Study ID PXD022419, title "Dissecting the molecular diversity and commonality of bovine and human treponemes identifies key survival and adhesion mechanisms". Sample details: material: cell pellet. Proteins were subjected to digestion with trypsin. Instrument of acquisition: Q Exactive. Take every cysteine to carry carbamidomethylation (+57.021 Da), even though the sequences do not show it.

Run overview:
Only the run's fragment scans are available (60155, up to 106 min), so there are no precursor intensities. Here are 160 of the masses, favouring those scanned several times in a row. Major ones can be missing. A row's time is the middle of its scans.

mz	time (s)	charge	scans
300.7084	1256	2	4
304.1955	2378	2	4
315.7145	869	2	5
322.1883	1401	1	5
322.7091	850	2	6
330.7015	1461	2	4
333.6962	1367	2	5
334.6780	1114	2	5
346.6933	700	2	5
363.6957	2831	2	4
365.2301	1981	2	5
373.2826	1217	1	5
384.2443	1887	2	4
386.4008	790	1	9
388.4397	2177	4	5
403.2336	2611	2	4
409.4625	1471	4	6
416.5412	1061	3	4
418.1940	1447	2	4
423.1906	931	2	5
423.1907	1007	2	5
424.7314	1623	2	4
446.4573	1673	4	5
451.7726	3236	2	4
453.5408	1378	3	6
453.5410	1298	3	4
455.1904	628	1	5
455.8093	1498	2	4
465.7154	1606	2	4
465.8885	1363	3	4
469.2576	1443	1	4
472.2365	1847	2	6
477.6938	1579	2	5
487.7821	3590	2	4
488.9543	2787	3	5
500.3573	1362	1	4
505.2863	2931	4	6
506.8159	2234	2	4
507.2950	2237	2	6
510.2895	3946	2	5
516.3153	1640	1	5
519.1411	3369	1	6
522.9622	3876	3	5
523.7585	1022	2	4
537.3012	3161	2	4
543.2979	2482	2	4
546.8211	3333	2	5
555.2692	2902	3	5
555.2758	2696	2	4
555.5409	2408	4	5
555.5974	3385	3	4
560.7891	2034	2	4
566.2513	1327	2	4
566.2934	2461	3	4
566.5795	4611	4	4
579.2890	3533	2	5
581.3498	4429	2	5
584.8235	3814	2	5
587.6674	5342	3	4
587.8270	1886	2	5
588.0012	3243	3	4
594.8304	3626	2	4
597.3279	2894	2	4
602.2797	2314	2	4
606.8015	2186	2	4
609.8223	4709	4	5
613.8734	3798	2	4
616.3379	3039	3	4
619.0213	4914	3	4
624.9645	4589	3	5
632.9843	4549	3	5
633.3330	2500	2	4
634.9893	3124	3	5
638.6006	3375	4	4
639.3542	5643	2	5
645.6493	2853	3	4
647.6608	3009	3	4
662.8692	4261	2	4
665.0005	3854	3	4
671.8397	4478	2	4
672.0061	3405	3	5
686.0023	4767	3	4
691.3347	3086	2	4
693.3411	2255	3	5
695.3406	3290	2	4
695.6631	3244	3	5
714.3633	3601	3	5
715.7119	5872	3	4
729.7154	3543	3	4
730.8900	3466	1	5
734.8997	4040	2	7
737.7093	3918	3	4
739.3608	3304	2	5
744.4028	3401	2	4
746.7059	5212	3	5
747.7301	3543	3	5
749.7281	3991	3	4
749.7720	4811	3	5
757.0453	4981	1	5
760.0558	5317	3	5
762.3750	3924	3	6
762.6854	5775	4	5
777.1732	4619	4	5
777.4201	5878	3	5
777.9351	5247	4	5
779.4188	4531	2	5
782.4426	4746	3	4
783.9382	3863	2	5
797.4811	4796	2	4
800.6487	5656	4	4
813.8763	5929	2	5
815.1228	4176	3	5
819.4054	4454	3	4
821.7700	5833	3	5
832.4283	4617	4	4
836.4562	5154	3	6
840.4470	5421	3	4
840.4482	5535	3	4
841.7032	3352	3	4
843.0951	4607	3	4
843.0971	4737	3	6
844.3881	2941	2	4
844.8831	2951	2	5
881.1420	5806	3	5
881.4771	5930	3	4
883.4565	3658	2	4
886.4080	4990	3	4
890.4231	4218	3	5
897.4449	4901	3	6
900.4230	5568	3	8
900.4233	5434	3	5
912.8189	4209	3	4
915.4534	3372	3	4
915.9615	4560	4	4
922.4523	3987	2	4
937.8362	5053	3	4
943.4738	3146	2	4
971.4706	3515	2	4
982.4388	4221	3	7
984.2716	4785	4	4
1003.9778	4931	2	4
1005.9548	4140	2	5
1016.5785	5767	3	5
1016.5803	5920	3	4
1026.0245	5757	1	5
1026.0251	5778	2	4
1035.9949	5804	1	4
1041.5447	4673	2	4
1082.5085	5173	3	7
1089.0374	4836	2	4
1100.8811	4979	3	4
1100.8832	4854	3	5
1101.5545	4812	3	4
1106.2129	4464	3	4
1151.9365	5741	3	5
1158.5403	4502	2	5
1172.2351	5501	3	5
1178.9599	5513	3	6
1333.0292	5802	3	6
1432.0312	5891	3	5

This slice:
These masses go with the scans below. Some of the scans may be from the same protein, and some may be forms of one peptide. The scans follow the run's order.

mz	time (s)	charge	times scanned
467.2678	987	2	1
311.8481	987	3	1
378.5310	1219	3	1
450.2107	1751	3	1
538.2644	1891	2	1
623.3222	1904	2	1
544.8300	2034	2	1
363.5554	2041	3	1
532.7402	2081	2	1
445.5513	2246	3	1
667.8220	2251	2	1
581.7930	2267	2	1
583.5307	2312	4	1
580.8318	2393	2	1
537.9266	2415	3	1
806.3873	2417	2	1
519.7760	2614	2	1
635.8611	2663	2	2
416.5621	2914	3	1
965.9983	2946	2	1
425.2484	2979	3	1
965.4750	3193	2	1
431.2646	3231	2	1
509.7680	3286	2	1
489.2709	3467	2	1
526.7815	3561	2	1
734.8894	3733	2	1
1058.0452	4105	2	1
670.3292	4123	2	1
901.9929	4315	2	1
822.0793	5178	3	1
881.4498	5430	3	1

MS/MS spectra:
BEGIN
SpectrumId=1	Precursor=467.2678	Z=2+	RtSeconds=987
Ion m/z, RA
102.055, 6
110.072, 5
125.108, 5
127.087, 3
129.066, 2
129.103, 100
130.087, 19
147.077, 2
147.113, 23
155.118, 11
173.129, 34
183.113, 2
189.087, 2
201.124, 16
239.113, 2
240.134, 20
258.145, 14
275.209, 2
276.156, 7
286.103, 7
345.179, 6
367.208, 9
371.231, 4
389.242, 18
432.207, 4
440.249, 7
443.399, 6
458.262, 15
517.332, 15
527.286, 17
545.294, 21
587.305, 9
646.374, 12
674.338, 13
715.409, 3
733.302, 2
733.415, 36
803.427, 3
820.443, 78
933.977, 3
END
Call: LSSEKLEK - 0.99
Protein: Uncharacterized protein (FUT82_15435, A0A0B7GUU1, Treponema phagedenis)
Peak labels:
- y1, 147.113
- y2, 276.156
- y3, 389.242
- y4, 517.332
- y5, 646.374
- y6, 733.415
- y6 2+, 367.208
- y7, 820.443
- b2, 201.124
- b5, 545.294
- y1-H2O, 129.103
- y1-NH3, 130.087
- y2-H2O, 258.145
- y3-H2O, 371.231
- y6-H2O, 715.409
- b2-H2O, 183.113
- b5-H2O, 527.286
- a2, 173.129
- prec-H2O 2+, 458.262
- internal-SEK, 345.179
- internal-SSEK, 432.207
- imm(E), 102.055

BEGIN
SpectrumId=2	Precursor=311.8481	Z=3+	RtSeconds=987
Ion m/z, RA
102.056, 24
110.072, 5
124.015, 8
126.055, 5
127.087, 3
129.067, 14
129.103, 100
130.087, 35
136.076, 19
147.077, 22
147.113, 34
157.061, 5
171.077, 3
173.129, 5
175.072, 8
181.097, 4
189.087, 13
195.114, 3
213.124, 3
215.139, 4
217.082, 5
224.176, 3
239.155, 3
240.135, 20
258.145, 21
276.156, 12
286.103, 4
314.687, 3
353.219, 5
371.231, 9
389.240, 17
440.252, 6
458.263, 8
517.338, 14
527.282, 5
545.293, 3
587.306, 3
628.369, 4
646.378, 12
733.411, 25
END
Same neutral mass as scan 1, in a different charge state and at about the same time. Shared peaks include scan 1's b5, y1, y2, y3, y4, y5 and y6.
Call: LSSEKLEK - 0.99
Protein: Uncharacterized protein (FUT82_15435, A0A0B7GUU1, Treponema phagedenis)
Peak labels:
- y1, 147.113
- y2, 276.156
- y3, 389.240
- y4, 517.338
- y5, 646.378
- y6, 733.411
- b5, 545.293
- y1-H2O, 129.103
- y1-NH3, 130.087
- y2-H2O, 258.145
- y3-H2O, 371.231
- y5-H2O, 628.369
- y5-H2O 2+, 314.687
- b5-H2O, 527.282
- a2, 173.129
- internal-SS-CO, 147.077
- internal-SS-H2O, 157.061
- internal-SS, 175.072
- internal-SE-CO, 189.087
- internal-SE, 217.082
- internal-SEKL, 458.263
- imm(E), 102.056

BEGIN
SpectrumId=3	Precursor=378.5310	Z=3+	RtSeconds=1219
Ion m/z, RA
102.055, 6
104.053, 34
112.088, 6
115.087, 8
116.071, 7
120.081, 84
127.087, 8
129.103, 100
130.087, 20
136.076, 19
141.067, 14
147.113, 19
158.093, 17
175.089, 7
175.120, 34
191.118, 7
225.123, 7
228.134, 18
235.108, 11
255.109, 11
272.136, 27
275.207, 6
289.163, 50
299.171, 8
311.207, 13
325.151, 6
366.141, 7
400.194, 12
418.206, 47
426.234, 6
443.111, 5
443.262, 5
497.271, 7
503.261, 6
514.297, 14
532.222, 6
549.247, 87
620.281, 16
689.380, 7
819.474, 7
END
Call: SKLNAAMENR - 0.95
Protein: ATPase, AAA family (TPHV1_10103, A0A0B7GTY6, Treponema phagedenis)
Peak labels:
- y1, 175.120
- y2, 289.163
- y3, 418.206
- y4, 549.247
- y5, 620.281
- b4, 443.262
- b5, 514.297
- y1-NH3, 158.093
- y2-NH3, 272.136
- y3-H2O, 400.194
- y4-NH3, 532.222
- b3-H2O, 311.207
- b4-NH3, 426.234
- b5-NH3, 497.271
- internal-LN, 228.134
- internal-LNA, 299.171
- imm(E), 102.055
- imm(M), 104.053
- imm(R-NH3), 112.088

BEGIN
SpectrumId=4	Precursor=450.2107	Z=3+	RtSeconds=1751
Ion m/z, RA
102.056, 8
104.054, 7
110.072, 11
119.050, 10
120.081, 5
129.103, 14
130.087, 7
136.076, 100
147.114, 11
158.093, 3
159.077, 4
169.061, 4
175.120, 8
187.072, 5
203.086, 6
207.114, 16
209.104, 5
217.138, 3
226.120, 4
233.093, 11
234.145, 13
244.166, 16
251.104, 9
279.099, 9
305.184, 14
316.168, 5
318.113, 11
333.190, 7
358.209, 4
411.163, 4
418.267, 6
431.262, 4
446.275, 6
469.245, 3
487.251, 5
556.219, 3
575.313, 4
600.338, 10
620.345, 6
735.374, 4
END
Call: HADSYAEEISAR - 0.99
Protein: Uncharacterized protein (FUT82_15435, A0A0B7GUU1, Treponema phagedenis)
Peak labels:
- y1, 175.120
- y3, 333.190
- y4, 446.275
- y5, 575.313
- b2, 209.104
- b4, 411.163
- y1-NH3, 158.093
- b5-H2O, 556.219
- internal-SA, 159.077
- internal-AD, 187.072
- internal-SY-H2O, 233.093
- internal-SY, 251.104
- imm(E), 102.056
- imm(H), 110.072
- imm(Y), 136.076
Looks chimeric with: YDAMIASK/2 at m/z 449.72, with y1 147.114, y2 234.145, b2 279.099, y3 305.184, y4 418.267, y6 620.345, y7 735.374

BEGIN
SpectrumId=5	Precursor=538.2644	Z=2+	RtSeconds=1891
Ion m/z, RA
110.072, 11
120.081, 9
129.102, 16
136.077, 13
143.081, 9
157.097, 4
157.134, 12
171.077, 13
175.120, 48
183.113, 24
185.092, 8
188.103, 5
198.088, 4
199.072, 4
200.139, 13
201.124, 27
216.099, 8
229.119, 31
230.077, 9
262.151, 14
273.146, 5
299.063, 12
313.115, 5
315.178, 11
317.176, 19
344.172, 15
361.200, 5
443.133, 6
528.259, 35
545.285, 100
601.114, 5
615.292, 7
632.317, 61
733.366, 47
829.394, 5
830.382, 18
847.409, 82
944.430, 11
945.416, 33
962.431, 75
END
Call: IDNTSPSWR - 0.99
Protein: Uncharacterized protein (FUT82_15435, A0A0B7GUU1, Treponema phagedenis)
Peak labels:
- y1, 175.120
- y2, 361.200
- y4, 545.285
- y4 2+, 273.146
- y5, 632.317
- y6, 733.366
- y7, 847.409
- y8, 962.431
- b2, 229.119
- y2-NH3, 344.172
- y4-NH3, 528.259
- y5-NH3, 615.292
- y7-H2O, 829.394
- y7-NH3, 830.382
- y8-H2O, 944.430
- y8-NH3, 945.416
- a2, 201.124
- internal-SP-CO, 157.097
- internal-SP, 185.092
- internal-NT-CO, 188.103
- internal-NT-H2O, 198.088
- internal-NT, 216.099
- internal-DN, 230.077

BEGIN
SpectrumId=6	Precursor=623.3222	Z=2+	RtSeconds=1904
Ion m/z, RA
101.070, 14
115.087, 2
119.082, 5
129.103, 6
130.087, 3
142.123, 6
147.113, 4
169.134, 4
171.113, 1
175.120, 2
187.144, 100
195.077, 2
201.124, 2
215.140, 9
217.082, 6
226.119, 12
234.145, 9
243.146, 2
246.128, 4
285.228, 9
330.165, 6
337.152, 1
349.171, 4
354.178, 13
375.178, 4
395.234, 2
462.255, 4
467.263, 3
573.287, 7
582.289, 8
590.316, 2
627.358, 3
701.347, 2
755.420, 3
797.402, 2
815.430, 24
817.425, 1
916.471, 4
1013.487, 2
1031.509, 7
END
Call: TIDTPQQLDSK - 0.99
Protein: Uncharacterized protein (FUT82_15435, A0A0B7GUU1, Treponema phagedenis)
Peak labels:
- y1, 147.113
- y2, 234.145
- y3, 349.171
- y4, 462.255
- y5, 590.316
- y7, 815.430
- y8, 916.471
- y9, 1031.509
- b2, 215.140
- b3, 330.165
- y1-H2O, 129.103
- y1-NH3, 130.087
- y5-NH3, 573.287
- y6-NH3, 701.347
- y7-H2O, 797.402
- y9-H2O, 1013.487
- a2, 187.144
- internal-DT, 217.082
- internal-PQ, 226.119
- internal-PQQ, 354.178
- internal-PQQL, 467.263
- internal-PQQLD, 582.289
- imm(Q), 101.070

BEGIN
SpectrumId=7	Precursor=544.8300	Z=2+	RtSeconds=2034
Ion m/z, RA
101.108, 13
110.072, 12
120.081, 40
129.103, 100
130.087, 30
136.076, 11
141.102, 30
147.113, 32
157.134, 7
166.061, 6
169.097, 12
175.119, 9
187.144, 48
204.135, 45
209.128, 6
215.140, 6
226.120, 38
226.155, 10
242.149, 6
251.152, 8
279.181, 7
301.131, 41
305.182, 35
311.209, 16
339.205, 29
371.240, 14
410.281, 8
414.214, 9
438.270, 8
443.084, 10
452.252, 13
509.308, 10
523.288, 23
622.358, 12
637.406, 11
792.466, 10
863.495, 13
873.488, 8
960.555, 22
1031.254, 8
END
Call: KPAGLVAFTGK - 0.99
Protein: Uncharacterized protein (FUT82_15435, A0A0B7GUU1, Treponema phagedenis)
Peak labels:
- y1, 147.113
- y2, 204.135
- y3, 305.182
- y4, 452.252
- y5, 523.288
- y6, 622.358
- y8, 792.466
- y9, 863.495
- y10, 960.555
- b2, 226.155
- b7, 637.406
- y1-H2O, 129.103
- y1-NH3, 130.087
- b2-NH3, 209.128
- b3-H2O, 279.181
- a1, 101.108
- internal-PA-CO, 141.102
- internal-PA, 169.097
- internal-PAG, 226.120
- internal-AGL, 242.149
- internal-PAGL, 339.205
- internal-PAGLV, 438.270
- internal-PAGLVA, 509.308
- imm(F), 120.081

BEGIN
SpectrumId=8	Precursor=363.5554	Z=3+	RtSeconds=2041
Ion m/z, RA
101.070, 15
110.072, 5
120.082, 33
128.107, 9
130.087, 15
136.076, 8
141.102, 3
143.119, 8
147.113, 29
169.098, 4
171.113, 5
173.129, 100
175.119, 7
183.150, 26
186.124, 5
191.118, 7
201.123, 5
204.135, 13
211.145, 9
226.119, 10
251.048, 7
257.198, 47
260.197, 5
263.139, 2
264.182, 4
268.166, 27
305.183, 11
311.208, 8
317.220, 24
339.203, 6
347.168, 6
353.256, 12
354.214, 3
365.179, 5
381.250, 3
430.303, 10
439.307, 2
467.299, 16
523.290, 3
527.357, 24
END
Same neutral mass as scan 7, at another charge and at about the same time. The peaks in common include scan 7's y1, y2, y3 and y5.
Call: KPAGLVAFTGK - 0.99
Protein: Uncharacterized protein (FUT82_15435, A0A0B7GUU1, Treponema phagedenis)
Peak labels:
- y1, 147.113
- y2, 204.135
- y3, 305.183
- y5, 523.290
- b4, 354.214
- b5, 467.299
- y1-NH3, 130.087
- y2-H2O, 186.124
- b4-NH3 2+, 169.098
- a5, 439.307
- internal-PAG, 226.119
- internal-PAGL, 339.203
- imm(F), 120.082

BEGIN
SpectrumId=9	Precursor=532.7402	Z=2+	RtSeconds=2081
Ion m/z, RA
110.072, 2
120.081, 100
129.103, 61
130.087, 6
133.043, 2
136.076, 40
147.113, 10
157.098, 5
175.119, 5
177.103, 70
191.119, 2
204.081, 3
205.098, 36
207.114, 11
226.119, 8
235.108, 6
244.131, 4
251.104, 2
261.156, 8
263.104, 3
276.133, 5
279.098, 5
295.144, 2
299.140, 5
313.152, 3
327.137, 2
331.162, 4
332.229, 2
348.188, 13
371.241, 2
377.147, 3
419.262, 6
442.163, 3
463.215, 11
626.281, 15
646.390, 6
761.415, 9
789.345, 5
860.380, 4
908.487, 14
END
Call: GFAYYDSNK - 0.99
Protein: Uncharacterized protein (FUT82_15435, A0A0B7GUU1, Treponema phagedenis)
Peak labels:
- y1, 147.113
- y2, 261.156
- y3, 348.188
- y4, 463.215
- y5, 626.281
- y6, 789.345
- y7, 860.380
- b2, 205.098
- b3, 276.133
- y1-H2O, 129.103
- y1-NH3, 130.087
- y2-NH3, 244.131
- y3-NH3, 331.162
- a2, 177.103
- internal-AY-CO, 207.114
- internal-AY, 235.108
- internal-YD-CO, 251.104
- internal-YD, 279.098
- internal-YY-CO, 299.140
- internal-YY, 327.137
- internal-YYD, 442.163
- imm(F), 120.081
- imm(Y), 136.076
Looks chimeric with: GVFDNLSGKK/2 at m/z 532.79, with b2 157.098, y3 332.229, y4 419.262, y6 646.390, y7 761.415, y8 908.487

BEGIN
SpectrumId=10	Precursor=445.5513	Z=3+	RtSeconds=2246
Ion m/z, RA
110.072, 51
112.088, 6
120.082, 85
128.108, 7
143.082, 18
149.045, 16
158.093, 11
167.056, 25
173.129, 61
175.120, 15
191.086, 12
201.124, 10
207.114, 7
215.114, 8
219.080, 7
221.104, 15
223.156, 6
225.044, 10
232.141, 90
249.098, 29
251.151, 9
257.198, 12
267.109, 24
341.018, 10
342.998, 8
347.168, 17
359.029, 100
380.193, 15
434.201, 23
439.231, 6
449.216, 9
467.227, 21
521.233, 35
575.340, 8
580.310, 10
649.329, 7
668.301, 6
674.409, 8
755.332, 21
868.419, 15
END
Call: SLEHLSFSSDGR - 0.99
Protein: Uncharacterized protein (FUT82_15435, A0A0B7GUU1, Treponema phagedenis)
Peak labels:
- y1, 175.120
- y2, 232.141
- y3, 347.168
- y4, 434.201
- y5, 521.233
- y6, 668.301
- y7, 755.332
- y8, 868.419
- b2, 201.124
- b4, 467.227
- b5, 580.310
- y1-NH3, 158.093
- y2-NH3, 215.114
- b4-H2O, 449.216
- b6-H2O, 649.329
- a2, 173.129
- a4, 439.231
- internal-HL-CO, 223.156
- internal-EH-H2O, 249.098
- internal-HL, 251.151
- internal-EH, 267.109
- internal-LEH, 380.193
- imm(H), 110.072
- imm(R-NH3), 112.088
- imm(F), 120.082

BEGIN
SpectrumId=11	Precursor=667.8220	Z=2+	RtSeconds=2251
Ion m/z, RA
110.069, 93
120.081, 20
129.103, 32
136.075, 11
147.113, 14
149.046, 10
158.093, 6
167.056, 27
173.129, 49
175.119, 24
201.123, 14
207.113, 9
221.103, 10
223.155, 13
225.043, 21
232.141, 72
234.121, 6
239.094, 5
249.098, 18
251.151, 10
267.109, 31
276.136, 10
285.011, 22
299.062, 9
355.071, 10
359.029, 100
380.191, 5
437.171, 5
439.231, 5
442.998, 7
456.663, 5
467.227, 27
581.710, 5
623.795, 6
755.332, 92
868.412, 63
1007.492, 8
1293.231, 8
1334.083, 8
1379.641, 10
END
The same neutral mass as scan 10, in a different charge state and at about the same time. Recurring here: scan 10's b2, b4, y1, y2, y7 and y8.
Call: SLEHLSFSSDGR - 0.90
Protein: Uncharacterized protein (FUT82_15435, A0A0B7GUU1, Treponema phagedenis)
Peak labels:
- y1, 175.119
- y2, 232.141
- y7, 755.332
- y8, 868.412
- b2, 201.123
- b4, 467.227
- y1-NH3, 158.093
- a2, 173.129
- a4, 439.231
- internal-HL-CO, 223.155
- internal-EH-H2O, 249.098
- internal-HL, 251.151
- internal-EH, 267.109
- internal-LEH, 380.191
- imm(H), 110.069
- imm(F), 120.081

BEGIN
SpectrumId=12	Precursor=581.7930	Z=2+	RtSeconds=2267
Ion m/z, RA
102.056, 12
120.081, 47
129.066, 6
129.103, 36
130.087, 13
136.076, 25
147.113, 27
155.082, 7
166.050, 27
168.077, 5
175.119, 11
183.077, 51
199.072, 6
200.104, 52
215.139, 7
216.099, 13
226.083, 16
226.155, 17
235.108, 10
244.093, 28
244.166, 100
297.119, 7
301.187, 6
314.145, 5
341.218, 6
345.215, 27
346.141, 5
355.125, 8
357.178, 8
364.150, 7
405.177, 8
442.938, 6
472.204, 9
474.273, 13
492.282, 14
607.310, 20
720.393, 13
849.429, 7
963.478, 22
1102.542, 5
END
Call: AQNEIDFTPK - 0.99
Protein: Uncharacterized protein (FUT82_15435, A0A0B7GUU1, Treponema phagedenis)
Peak labels:
- y1, 147.113
- y2, 244.166
- y3, 345.215
- y4, 492.282
- y5, 607.310
- y6, 720.393
- y7, 849.429
- y8, 963.478
- b2, 200.104
- b3, 314.145
- y1-H2O, 129.103
- y1-NH3, 130.087
- y2-H2O, 226.155
- y4-H2O, 474.273
- b2-NH3, 183.077
- b3-NH3, 297.119
- internal-NE-CO, 216.099
- internal-NE-H2O, 226.083
- internal-NE, 244.093
- internal-DFT-H2O, 346.141
- internal-NEI, 357.178
- internal-DFT, 364.150
- internal-NEID, 472.204
- imm(E), 102.056
- imm(F), 120.081

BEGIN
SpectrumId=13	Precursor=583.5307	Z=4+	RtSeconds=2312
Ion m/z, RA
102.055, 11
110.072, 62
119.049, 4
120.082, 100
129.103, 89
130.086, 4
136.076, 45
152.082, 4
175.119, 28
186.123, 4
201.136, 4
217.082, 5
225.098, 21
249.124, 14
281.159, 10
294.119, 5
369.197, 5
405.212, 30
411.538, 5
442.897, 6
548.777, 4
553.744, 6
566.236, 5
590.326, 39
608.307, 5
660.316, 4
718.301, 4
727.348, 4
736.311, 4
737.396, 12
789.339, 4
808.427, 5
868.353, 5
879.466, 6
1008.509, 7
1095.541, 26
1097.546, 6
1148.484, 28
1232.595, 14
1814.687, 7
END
Call: KFESDEYLSHSEAAFGKTER - 0.99
Protein: Uncharacterized protein (FUT82_15435, A0A0B7GUU1, Treponema phagedenis)
Peak labels:
- y1, 175.119
- y5, 590.326
- y6, 737.396
- y6 2+, 369.197
- y7, 808.427
- y8, 879.466
- y9, 1008.509
- y10, 1095.541
- y11, 1232.595
- y11 3+, 411.538
- y12 2+, 660.316
- b3, 405.212
- b6, 736.311
- b6-H2O, 718.301
- b14-NH3 2+, 789.339
- internal-GK, 186.123
- internal-ES, 217.082
- internal-SH, 225.098
- imm(E), 102.055
- imm(H), 110.072
- imm(F), 120.082
- imm(Y), 136.076

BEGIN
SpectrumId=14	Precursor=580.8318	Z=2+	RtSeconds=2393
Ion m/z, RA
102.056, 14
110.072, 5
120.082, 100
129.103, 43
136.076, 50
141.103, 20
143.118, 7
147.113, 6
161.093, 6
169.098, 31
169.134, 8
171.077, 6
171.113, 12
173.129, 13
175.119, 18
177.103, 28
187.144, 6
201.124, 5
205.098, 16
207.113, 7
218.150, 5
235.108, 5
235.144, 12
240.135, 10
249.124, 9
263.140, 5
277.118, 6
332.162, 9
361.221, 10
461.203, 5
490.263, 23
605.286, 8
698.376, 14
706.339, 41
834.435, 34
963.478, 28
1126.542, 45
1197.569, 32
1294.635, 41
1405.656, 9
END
Call: TSEQSALLLAK - 0.60
Protein: Uncharacterized protein (FUT82_15435, A0A0B7GUU1, Treponema phagedenis), if the peptide is right
Peak labels:
- y1, 147.113
- y2, 218.150
- y1-H2O, 129.103
- y2-NH3, 201.124
- b2-H2O, 171.077
- a2, 161.093
- imm(E), 102.056
Looks chimeric with: LGFEPAYEKTDESVR/3 at m/z 580.96, with b2 171.113, y1 175.119, y3 361.221, y4 490.263, y5 605.286, y6 706.339, y7 834.435, y8 963.478, y9 1126.542, y10 1197.569, y11 1294.635

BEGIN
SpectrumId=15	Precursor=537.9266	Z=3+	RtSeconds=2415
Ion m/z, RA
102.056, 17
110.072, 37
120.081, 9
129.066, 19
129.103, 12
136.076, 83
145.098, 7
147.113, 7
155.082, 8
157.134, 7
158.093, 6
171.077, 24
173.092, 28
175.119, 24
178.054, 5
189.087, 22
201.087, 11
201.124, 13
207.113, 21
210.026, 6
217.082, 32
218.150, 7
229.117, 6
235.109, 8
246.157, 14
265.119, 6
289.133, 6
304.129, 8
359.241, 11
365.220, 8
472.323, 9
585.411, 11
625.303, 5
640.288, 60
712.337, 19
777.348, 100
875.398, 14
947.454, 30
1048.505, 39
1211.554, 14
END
Call: TDIAYTGIHGNYMR - 0.99
Protein: Uncharacterized protein (FUT82_15435, A0A0B7GUU1, Treponema phagedenis)
Peak labels:
- y1, 175.119
- y5, 640.288
- y6, 777.348
- y8, 947.454
- y9, 1048.505
- b2, 217.082
- y1-NH3, 158.093
- y2-NH3, 289.133
- a2, 189.087
- internal-DI-CO, 201.124
- internal-AY-CO, 207.113
- internal-DI, 229.117
- internal-AY, 235.109
- internal-YT, 265.119
- imm(H), 110.072
- imm(Y), 136.076
Looks chimeric with: AEYSMEFAK/2 at m/z 538.24, with y1 147.113, b2 201.087, y2 218.150, y3 365.220, y5 625.303, y6 712.337, y7 875.398

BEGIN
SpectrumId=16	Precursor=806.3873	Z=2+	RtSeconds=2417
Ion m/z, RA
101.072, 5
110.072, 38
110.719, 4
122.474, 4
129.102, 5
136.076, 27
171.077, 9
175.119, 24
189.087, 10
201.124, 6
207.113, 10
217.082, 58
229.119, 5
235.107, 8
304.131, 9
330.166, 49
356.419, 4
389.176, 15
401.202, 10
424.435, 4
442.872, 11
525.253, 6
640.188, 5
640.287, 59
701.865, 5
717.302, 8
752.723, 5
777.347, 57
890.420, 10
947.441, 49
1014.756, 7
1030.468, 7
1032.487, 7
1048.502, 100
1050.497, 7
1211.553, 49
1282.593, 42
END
Same neutral mass as scan 15, in a different charge state and at about the same time. The peaks in common include that scan's b2, y1, y5, y6, y8 and y9.
Call: TDIAYTGIHGNYMR - 0.99
Protein: Uncharacterized protein (FUT82_15435, A0A0B7GUU1, Treponema phagedenis)
Peak labels:
- y1, 175.119
- y5, 640.287
- y6, 777.347
- y7, 890.420
- y8, 947.441
- y9, 1048.502
- y10, 1211.553
- y11, 1282.593
- b2, 217.082
- b3, 330.166
- b4, 401.202
- a2, 189.087
- internal-DI-CO, 201.124
- internal-AY-CO, 207.113
- internal-DI, 229.119
- internal-AY, 235.107
- imm(H), 110.072
- imm(Y), 136.076

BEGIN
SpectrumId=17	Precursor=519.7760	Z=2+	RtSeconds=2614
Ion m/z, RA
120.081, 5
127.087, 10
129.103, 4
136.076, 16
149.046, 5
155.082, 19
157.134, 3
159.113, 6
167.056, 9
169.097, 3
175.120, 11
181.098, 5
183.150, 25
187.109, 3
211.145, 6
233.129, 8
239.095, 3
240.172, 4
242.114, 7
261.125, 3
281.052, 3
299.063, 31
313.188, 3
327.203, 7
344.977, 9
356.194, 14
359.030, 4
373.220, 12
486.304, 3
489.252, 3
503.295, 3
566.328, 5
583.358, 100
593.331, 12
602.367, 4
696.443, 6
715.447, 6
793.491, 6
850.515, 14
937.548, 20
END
Call: YCLVTLNR - 0.90
Protein: ATPase, AAA family (TPHV1_10103, A0A0B7GTY6, Treponema phagedenis)
Peak labels:
- y1, 175.120
- y4, 503.295
- y5, 602.367
- y6, 715.447
- imm(Y), 136.076
Looks chimeric with: VSGPIPLPTR/2 at m/z 518.81, with b2 187.109, y3 373.220, y4 486.304, y5 583.358, y6 696.443, y7 793.491, y8 850.515, y9 937.548

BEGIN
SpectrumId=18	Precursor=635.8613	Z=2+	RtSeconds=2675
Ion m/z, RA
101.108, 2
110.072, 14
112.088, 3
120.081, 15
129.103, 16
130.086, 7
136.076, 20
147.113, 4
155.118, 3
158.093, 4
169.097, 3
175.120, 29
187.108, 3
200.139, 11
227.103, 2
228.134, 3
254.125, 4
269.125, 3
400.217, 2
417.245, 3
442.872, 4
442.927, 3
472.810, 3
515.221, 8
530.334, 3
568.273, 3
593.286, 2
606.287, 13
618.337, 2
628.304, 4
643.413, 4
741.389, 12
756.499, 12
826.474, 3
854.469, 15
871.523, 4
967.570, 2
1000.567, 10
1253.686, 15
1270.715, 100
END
Call: NREDLLILER - 0.99
Protein: ATPase, AAA family (TPHV1_10103, A0A0B7GTY6, Treponema phagedenis)
Peak labels:
- y1, 175.120
- y3, 417.245
- y4, 530.334
- y5, 643.413
- y6, 756.499
- y7, 871.523
- y8, 1000.567
- b4, 515.221
- b5, 628.304
- b6, 741.389
- b7, 854.469
- y1-NH3, 158.093
- y3-NH3, 400.217
- b2-NH3, 254.125
- a7, 826.474
- prec, 1270.715
- imm(R-NH3), 112.088

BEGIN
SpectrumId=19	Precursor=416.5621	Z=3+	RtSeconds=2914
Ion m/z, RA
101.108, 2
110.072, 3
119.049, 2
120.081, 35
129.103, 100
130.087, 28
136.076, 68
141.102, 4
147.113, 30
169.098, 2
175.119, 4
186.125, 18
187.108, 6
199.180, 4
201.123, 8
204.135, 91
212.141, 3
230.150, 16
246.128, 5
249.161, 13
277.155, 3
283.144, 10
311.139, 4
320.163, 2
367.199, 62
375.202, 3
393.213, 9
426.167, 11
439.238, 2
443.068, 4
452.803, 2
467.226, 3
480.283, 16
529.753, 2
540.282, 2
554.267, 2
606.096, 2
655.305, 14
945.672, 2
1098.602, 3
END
Call: TKYFDIIYGK - 0.99
Protein: Uncharacterized protein (FUT82_15435, A0A0B7GUU1, Treponema phagedenis)
Peak labels:
- y1, 147.113
- y2, 204.135
- y3, 367.199
- y4, 480.283
- b2, 230.150
- b3, 393.213
- b4, 540.282
- b5, 655.305
- y1-H2O, 129.103
- y1-NH3, 130.087
- y2-H2O, 186.125
- y2-NH3, 187.108
- b2-H2O, 212.141
- b3-H2O, 375.202
- internal-IY-CO, 249.161
- internal-IY, 277.155
- internal-YF-CO, 283.144
- internal-YF, 311.139
- internal-YFD, 426.167
- internal-KYF, 439.238
- imm(K), 101.108
- imm(F), 120.081
- imm(Y), 136.076

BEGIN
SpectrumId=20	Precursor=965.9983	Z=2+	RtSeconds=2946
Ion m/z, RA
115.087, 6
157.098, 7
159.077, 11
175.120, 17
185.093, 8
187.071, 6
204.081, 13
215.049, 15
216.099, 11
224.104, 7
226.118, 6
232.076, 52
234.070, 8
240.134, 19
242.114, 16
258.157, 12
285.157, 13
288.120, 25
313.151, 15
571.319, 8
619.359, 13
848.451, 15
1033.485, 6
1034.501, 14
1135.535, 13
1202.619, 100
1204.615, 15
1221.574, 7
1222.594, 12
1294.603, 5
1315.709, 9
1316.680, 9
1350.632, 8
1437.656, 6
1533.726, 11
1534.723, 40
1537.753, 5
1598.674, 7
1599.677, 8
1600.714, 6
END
Call: TGEISQLPQEQTPYAIR - 0.90
Protein: Uncharacterized protein (FUT82_15435, A0A0B7GUU1, Treponema phagedenis)
Peak labels:
- y1, 175.120
- y5, 619.359
- y10, 1202.619
- y11, 1315.709
- b2, 159.077
- b3, 288.120

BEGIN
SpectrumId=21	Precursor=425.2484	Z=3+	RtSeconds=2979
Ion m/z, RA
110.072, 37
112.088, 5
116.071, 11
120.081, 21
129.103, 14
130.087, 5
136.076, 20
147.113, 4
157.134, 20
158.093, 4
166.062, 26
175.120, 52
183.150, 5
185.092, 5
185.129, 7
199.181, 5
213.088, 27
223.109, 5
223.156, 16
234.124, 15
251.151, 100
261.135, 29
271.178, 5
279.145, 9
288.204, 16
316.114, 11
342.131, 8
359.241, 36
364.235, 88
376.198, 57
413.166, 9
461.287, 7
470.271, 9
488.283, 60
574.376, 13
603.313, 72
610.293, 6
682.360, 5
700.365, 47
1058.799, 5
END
Call: IHIPLPDEAIR - 0.99
Protein: ATPase, AAA family (TPHV1_10103, A0A0B7GTY6, Treponema phagedenis)
Peak labels:
- y1, 175.120
- y2, 288.204
- y3, 359.241
- y4, 488.283
- y5, 603.313
- y6, 700.365
- b2, 251.151
- b3, 364.235
- b4, 461.287
- b5, 574.376
- y1-NH3, 158.093
- y2-NH3, 271.178
- y4-H2O, 470.271
- y6-H2O, 682.360
- a2, 223.156
- internal-AI-CO, 157.134
- internal-PD-CO, 185.092
- internal-AI, 185.129
- internal-PD, 213.088
- internal-DEA, 316.114
- internal-PDE, 342.131
- internal-PDEA, 413.166
- imm(H), 110.072
- imm(R-NH3), 112.088

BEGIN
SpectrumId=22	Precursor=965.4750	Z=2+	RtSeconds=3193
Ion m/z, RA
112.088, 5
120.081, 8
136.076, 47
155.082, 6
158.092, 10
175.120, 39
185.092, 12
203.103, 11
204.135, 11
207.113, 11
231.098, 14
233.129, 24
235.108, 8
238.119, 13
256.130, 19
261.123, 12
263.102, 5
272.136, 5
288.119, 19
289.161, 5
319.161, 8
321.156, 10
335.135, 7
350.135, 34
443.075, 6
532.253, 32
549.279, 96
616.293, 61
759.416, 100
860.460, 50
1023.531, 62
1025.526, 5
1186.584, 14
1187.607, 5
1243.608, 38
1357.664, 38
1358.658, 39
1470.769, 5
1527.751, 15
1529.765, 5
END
Call: ATTEGLNGYYTPLPYNR - 0.99
Protein: Uncharacterized protein (FUT82_15435, A0A0B7GUU1, Treponema phagedenis)
Peak labels:
- y1, 175.120
- y2, 289.161
- y4, 549.279
- y6, 759.416
- y7, 860.460
- y8, 1023.531
- y9, 1186.584
- y10, 1243.608
- y11, 1357.664
- y13, 1527.751
- y1-NH3, 158.092
- y2-NH3, 272.136
- y4-NH3, 532.253
- b2-H2O, 155.082
- b3-H2O, 256.130
- internal-TT-H2O, 185.092
- internal-TT, 203.103
- internal-TE, 231.098
- internal-PY-CO, 233.129
- internal-PY, 261.123
- internal-TEG, 288.119
- internal-NGY, 335.135
- imm(R-NH3), 112.088
- imm(Y), 136.076
- y11 isotope, 1358.658

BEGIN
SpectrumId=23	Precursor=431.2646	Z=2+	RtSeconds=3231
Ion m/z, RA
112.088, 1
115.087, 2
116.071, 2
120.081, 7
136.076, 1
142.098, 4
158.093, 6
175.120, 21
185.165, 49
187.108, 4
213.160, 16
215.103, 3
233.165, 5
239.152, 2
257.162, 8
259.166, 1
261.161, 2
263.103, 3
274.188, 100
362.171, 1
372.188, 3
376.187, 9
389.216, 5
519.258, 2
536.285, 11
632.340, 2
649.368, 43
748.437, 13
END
Call: IVLFDVR - 0.99
Protein: Uncharacterized protein (FUT82_15435, A0A0B7GUU1, Treponema phagedenis)
Peak labels:
- y1, 175.120
- y2, 274.188
- y3, 389.216
- y4, 536.285
- y5, 649.368
- y6, 748.437
- b2, 213.160
- y1-NH3, 158.093
- y2-NH3, 257.162
- y3-NH3, 372.188
- y4-NH3, 519.258
- y5-NH3, 632.340
- a2, 185.165
- internal-DV-CO, 187.108
- internal-DV, 215.103
- internal-LF-CO, 233.165
- internal-LF, 261.161
- internal-FD, 263.103
- internal-FDV, 362.171
- internal-LFD, 376.187
- imm(R-NH3), 112.088
- imm(F), 120.081

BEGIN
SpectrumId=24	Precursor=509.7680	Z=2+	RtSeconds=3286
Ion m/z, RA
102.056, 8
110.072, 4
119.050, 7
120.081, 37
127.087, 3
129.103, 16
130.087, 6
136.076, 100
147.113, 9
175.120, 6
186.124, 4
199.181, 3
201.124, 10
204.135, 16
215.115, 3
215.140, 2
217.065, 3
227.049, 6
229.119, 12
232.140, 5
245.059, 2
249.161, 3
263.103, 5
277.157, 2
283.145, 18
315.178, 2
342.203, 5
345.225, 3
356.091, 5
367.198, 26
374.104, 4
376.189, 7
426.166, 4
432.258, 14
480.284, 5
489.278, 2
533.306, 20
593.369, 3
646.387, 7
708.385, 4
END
Compared with scan 19, the neutral mass is about 229.14 Da lighter. Shared peaks include that scan's y1, y2, y3 and y4. Moved by the same mass: scan 19's b5 to 426.166 (b3 here).
Call: YFDIIYGK - 0.99
Protein: Uncharacterized protein (FUT82_15435, A0A0B7GUU1, Treponema phagedenis)
Peak labels:
- y1, 147.113
- y2, 204.135
- y3, 367.198
- y4, 480.284
- y5, 593.369
- y6, 708.385
- b3, 426.166
- y1-H2O, 129.103
- y1-NH3, 130.087
- y2-H2O, 186.124
- a2, 283.145
- internal-DI-CO, 201.124
- internal-DI, 229.119
- internal-IY-CO, 249.161
- internal-FD, 263.103
- internal-IY, 277.157
- internal-DII, 342.203
- internal-FDI, 376.189
- imm(F), 120.081
- imm(Y), 136.076

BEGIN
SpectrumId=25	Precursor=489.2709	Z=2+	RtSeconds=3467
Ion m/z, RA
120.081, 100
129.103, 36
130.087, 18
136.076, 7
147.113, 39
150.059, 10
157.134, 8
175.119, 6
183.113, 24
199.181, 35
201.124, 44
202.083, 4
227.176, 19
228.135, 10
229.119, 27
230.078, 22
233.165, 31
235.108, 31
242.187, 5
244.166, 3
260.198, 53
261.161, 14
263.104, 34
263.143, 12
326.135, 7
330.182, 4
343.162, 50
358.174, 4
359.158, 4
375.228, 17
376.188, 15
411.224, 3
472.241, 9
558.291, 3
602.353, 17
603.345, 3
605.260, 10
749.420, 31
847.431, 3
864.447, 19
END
Call: IDFLNDLK - 0.99
Protein: ATPase, AAA family (TPHV1_10103, A0A0B7GTY6, Treponema phagedenis)
Peak labels:
- y1, 147.113
- y2, 260.198
- y3, 375.228
- y5, 602.353
- y6, 749.420
- y7, 864.447
- b2, 229.119
- b3, 376.188
- y1-H2O, 129.103
- y1-NH3, 130.087
- y2-H2O, 242.187
- y4-NH3, 472.241
- b3-H2O, 358.174
- a2, 201.124
- internal-ND-CO, 202.083
- internal-LN, 228.135
- internal-ND, 230.078
- internal-FL-CO, 233.165
- internal-DF-CO, 235.108
- internal-FL, 261.161
- internal-DF, 263.104
- internal-LND, 343.162
- imm(F), 120.081

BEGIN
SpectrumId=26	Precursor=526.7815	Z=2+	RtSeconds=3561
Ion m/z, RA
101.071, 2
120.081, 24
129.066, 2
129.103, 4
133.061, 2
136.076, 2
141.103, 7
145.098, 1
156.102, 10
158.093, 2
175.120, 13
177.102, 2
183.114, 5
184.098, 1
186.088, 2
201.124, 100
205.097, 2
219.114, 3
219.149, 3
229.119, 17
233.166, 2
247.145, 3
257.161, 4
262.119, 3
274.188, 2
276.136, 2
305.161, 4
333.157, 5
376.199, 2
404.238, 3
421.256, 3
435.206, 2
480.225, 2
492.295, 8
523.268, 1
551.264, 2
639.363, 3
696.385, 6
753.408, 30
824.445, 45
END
Call: DIAGGFAFVR - 0.99
Protein: ATPase, AAA family (TPHV1_10103, A0A0B7GTY6, Treponema phagedenis)
Peak labels:
- y1, 175.120
- y2, 274.188
- y3, 421.256
- y4, 492.295
- y5, 639.363
- y6, 696.385
- y7, 753.408
- y8, 824.445
- b2, 229.119
- y1-NH3, 158.093
- y2-NH3, 257.161
- a2, 201.124
- internal-AG-CO, 101.071
- internal-AG, 129.066
- internal-GF-CO, 177.102
- internal-AGG, 186.088
- internal-GF, 205.097
- internal-FA, 219.114
- internal-FV-CO, 219.149
- internal-FV, 247.145
- internal-GGF, 262.119
- internal-GFA, 276.136
- internal-AGGF, 333.157
- imm(F), 120.081

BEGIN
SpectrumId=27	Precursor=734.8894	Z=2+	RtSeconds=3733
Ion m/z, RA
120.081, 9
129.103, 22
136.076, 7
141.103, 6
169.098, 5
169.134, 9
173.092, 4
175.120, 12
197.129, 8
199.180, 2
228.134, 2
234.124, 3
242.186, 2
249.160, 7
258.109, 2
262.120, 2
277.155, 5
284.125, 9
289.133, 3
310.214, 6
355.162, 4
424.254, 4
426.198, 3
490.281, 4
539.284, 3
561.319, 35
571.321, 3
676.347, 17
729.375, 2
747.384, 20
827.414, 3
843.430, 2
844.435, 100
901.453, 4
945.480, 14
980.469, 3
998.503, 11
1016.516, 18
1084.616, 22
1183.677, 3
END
Call: YLLVSDSISGWTK - 0.60
Protein: Uncharacterized protein (FUT82_15435, A0A0B7GUU1, Treponema phagedenis), if the peptide is right
Peak labels:
- y9, 980.469
- b2, 277.155
- y1-H2O, 129.103
- a2, 249.160
- imm(Y), 136.076
Looks chimeric with: KLPVLNFSAGGVATPADAALMR/3 at m/z 733.74, with y1 175.120, b2 242.186, y4 490.281, y5 561.319, y6 676.347, y7 747.384, y8 844.435, y9 945.480, y10 1016.516, b11 1084.616, b12 1183.677

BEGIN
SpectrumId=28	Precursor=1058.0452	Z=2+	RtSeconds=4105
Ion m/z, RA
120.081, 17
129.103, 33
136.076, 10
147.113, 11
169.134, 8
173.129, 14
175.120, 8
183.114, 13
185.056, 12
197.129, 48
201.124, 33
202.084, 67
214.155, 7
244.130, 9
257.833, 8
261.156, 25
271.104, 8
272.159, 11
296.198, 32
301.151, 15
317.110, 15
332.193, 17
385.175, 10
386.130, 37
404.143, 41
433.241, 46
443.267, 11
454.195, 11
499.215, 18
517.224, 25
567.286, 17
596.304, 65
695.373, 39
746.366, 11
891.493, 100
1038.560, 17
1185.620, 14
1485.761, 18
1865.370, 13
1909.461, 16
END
Call: LSNSDISGGVFFPVVYTANK - 0.99
Protein: Uncharacterized protein (FUT82_15435, A0A0B7GUU1, Treponema phagedenis)
Peak labels:
- y1, 147.113
- y2, 261.156
- y3, 332.193
- y4, 433.241
- y5, 596.304
- y6, 695.373
- y8, 891.493
- y9, 1038.560
- y10, 1185.620
- y14, 1485.761
- b2, 201.124
- b5, 517.224
- y1-H2O, 129.103
- y2-NH3, 244.130
- b2-H2O, 183.114
- b4-NH3, 385.175
- b5-H2O, 499.215
- a2, 173.129
- internal-PV-CO, 169.134
- internal-PV, 197.129
- internal-SN, 202.084
- internal-PVV, 296.198
- internal-SGGV, 301.151
- internal-NSD, 317.110
- internal-SNSD, 404.143
- internal-FPVV, 443.267
- imm(F), 120.081
- imm(Y), 136.076

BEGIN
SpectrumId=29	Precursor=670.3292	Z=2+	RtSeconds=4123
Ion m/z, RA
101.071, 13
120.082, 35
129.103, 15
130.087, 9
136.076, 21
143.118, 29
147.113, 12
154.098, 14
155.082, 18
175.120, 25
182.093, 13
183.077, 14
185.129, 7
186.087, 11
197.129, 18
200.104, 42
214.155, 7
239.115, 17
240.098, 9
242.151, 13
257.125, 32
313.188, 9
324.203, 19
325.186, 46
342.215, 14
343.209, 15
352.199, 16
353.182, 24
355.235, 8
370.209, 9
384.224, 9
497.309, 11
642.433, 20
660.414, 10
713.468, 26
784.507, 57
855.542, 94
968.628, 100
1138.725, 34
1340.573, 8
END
Call: none found
Seems to contain ions of: QAGILAAAGLIALR/2 at m/z 669.42, with y1 175.120, b2 200.104, b3 257.125, b4 370.209, y6 642.433, y7 713.468, y8 784.507, y9 855.542, y10 968.628, y12 1138.725

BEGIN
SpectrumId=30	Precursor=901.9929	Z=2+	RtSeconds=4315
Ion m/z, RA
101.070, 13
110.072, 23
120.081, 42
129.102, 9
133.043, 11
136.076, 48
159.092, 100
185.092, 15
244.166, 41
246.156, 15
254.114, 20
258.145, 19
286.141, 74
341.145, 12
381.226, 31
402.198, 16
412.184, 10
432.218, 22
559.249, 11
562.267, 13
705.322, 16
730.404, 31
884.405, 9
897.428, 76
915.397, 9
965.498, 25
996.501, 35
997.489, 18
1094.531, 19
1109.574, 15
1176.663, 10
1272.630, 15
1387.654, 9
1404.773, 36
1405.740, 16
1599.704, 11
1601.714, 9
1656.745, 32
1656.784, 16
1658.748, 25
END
Call: ADVLPMGYLITGPIGTGK - 0.60
Protein: ATPase, AAA family (TPHV1_10103, A0A0B7GTY6, Treponema phagedenis), if the peptide is right
Peak labels:
- y8, 730.404
- y12, 1176.663
- y14, 1404.773
- b3, 286.141
- y1-H2O, 129.102
- a3, 258.145
- internal-PMGYL, 562.267
- imm(Y), 136.076

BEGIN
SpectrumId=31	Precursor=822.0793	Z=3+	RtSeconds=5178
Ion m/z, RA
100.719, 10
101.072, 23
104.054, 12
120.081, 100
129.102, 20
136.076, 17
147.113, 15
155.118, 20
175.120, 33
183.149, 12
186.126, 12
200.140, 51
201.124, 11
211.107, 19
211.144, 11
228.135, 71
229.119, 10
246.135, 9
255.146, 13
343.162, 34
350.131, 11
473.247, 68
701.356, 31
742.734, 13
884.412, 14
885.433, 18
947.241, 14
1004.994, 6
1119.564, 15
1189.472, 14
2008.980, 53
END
Call: no reliable match

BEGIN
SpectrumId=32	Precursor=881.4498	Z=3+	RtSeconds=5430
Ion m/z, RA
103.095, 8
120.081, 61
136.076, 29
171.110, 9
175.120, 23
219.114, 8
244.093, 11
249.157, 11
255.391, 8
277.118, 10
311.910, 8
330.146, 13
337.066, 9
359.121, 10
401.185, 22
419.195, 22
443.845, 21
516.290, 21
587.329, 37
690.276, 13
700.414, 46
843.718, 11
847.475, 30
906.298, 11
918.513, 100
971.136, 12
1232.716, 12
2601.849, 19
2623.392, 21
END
Call: EFAAIYNPAYAGDDLIAFIAANGVR - 0.90
Protein: Uncharacterized protein (FUT82_15435, A0A0B7GUU1, Treponema phagedenis)
Peak labels:
- y1, 175.120
- y5, 516.290
- y6, 587.329
- y7, 700.414
- y8, 847.475
- y9, 918.513
- b2, 277.118
- b4, 419.195
- b3-H2O, 330.146
- b4-H2O, 401.185
- internal-FA, 219.114
- internal-AGD, 244.093
- internal-AGDD, 359.121
- imm(F), 120.081
- imm(Y), 136.076

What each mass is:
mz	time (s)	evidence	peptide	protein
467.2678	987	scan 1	LSSEKLEK	Uncharacterized protein (A0A0B7GUU1)
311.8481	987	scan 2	LSSEKLEK	Uncharacterized protein (A0A0B7GUU1)
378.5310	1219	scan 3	SKLNAAMENR	ATPase, AAA family (A0A0B7GTY6)
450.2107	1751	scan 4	HADSYAEEISAR	Uncharacterized protein (A0A0B7GUU1)
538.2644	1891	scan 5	IDNTSPSWR	Uncharacterized protein (A0A0B7GUU1)
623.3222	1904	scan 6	TIDTPQQLDSK	Uncharacterized protein (A0A0B7GUU1)
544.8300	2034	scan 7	KPAGLVAFTGK	Uncharacterized protein (A0A0B7GUU1)
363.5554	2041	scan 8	KPAGLVAFTGK	Uncharacterized protein (A0A0B7GUU1)
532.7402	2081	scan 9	GFAYYDSNK	Uncharacterized protein (A0A0B7GUU1)
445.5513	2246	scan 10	SLEHLSFSSDGR	Uncharacterized protein (A0A0B7GUU1)
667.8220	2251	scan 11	SLEHLSFSSDGR	Uncharacterized protein (A0A0B7GUU1)
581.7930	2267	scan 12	AQNEIDFTPK	Uncharacterized protein (A0A0B7GUU1)
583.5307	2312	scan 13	KFESDEYLSHSEAAFGKTER	Uncharacterized protein (A0A0B7GUU1)
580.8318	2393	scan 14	TSEQSALLLAK (uncertain)	Uncharacterized protein (A0A0B7GUU1), if the peptide is right
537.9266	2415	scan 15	TDIAYTGIHGNYMR	Uncharacterized protein (A0A0B7GUU1)
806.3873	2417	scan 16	TDIAYTGIHGNYMR	Uncharacterized protein (A0A0B7GUU1)
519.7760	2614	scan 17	YCLVTLNR	ATPase, AAA family (A0A0B7GTY6)
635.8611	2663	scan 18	NREDLLILER	ATPase, AAA family (A0A0B7GTY6)
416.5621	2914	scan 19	TKYFDIIYGK	Uncharacterized protein (A0A0B7GUU1)
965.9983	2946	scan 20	TGEISQLPQEQTPYAIR	Uncharacterized protein (A0A0B7GUU1)
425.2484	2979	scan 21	IHIPLPDEAIR	ATPase, AAA family (A0A0B7GTY6)
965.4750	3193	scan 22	ATTEGLNGYYTPLPYNR	Uncharacterized protein (A0A0B7GUU1)
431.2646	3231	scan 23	IVLFDVR	Uncharacterized protein (A0A0B7GUU1)
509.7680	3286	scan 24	YFDIIYGK	Uncharacterized protein (A0A0B7GUU1)
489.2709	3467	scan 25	IDFLNDLK	ATPase, AAA family (A0A0B7GTY6)
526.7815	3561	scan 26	DIAGGFAFVR	ATPase, AAA family (A0A0B7GTY6)
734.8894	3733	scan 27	YLLVSDSISGWTK (uncertain)	Uncharacterized protein (A0A0B7GUU1), if the peptide is right
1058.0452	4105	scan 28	LSNSDISGGVFFPVVYTANK	Uncharacterized protein (A0A0B7GUU1)
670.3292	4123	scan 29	no label	-
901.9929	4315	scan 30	ADVLPMGYLITGPIGTGK (uncertain)	ATPase, AAA family (A0A0B7GTY6), if the peptide is right
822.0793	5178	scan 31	no label	-
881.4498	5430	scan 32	EFAAIYNPAYAGDDLIAFIAANGVR	Uncharacterized protein (A0A0B7GUU1)

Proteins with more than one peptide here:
- Scans 1, 2, 4, 5, 6, 7, 8, 9, 10, 11, 12, 13, 15, 16, 19, 20, 22, 23, 24, 28 and 32: 17 peptides of Uncharacterized protein (FUT82_15435, A0A0B7GUU1, Treponema phagedenis). These scans cover residues 28-37, 49-60, 75-98, 169-177, 252-262, 277-285, 306-317, 344-363, 399-423, 433-449, 487-506, 514-527, 531-549 and 597-606 of its 964 residues. Scans 14 and 27 may belong here too.
- Scans 3, 17, 18, 21, 25 and 26: 6 peptides of ATPase, AAA family (TPHV1_10103, A0A0B7GTY6, Treponema phagedenis). These scans cover residues 51-60, 163-170, 207-235 and 519-528 of its 595 residues. Scan 30 may belong here too.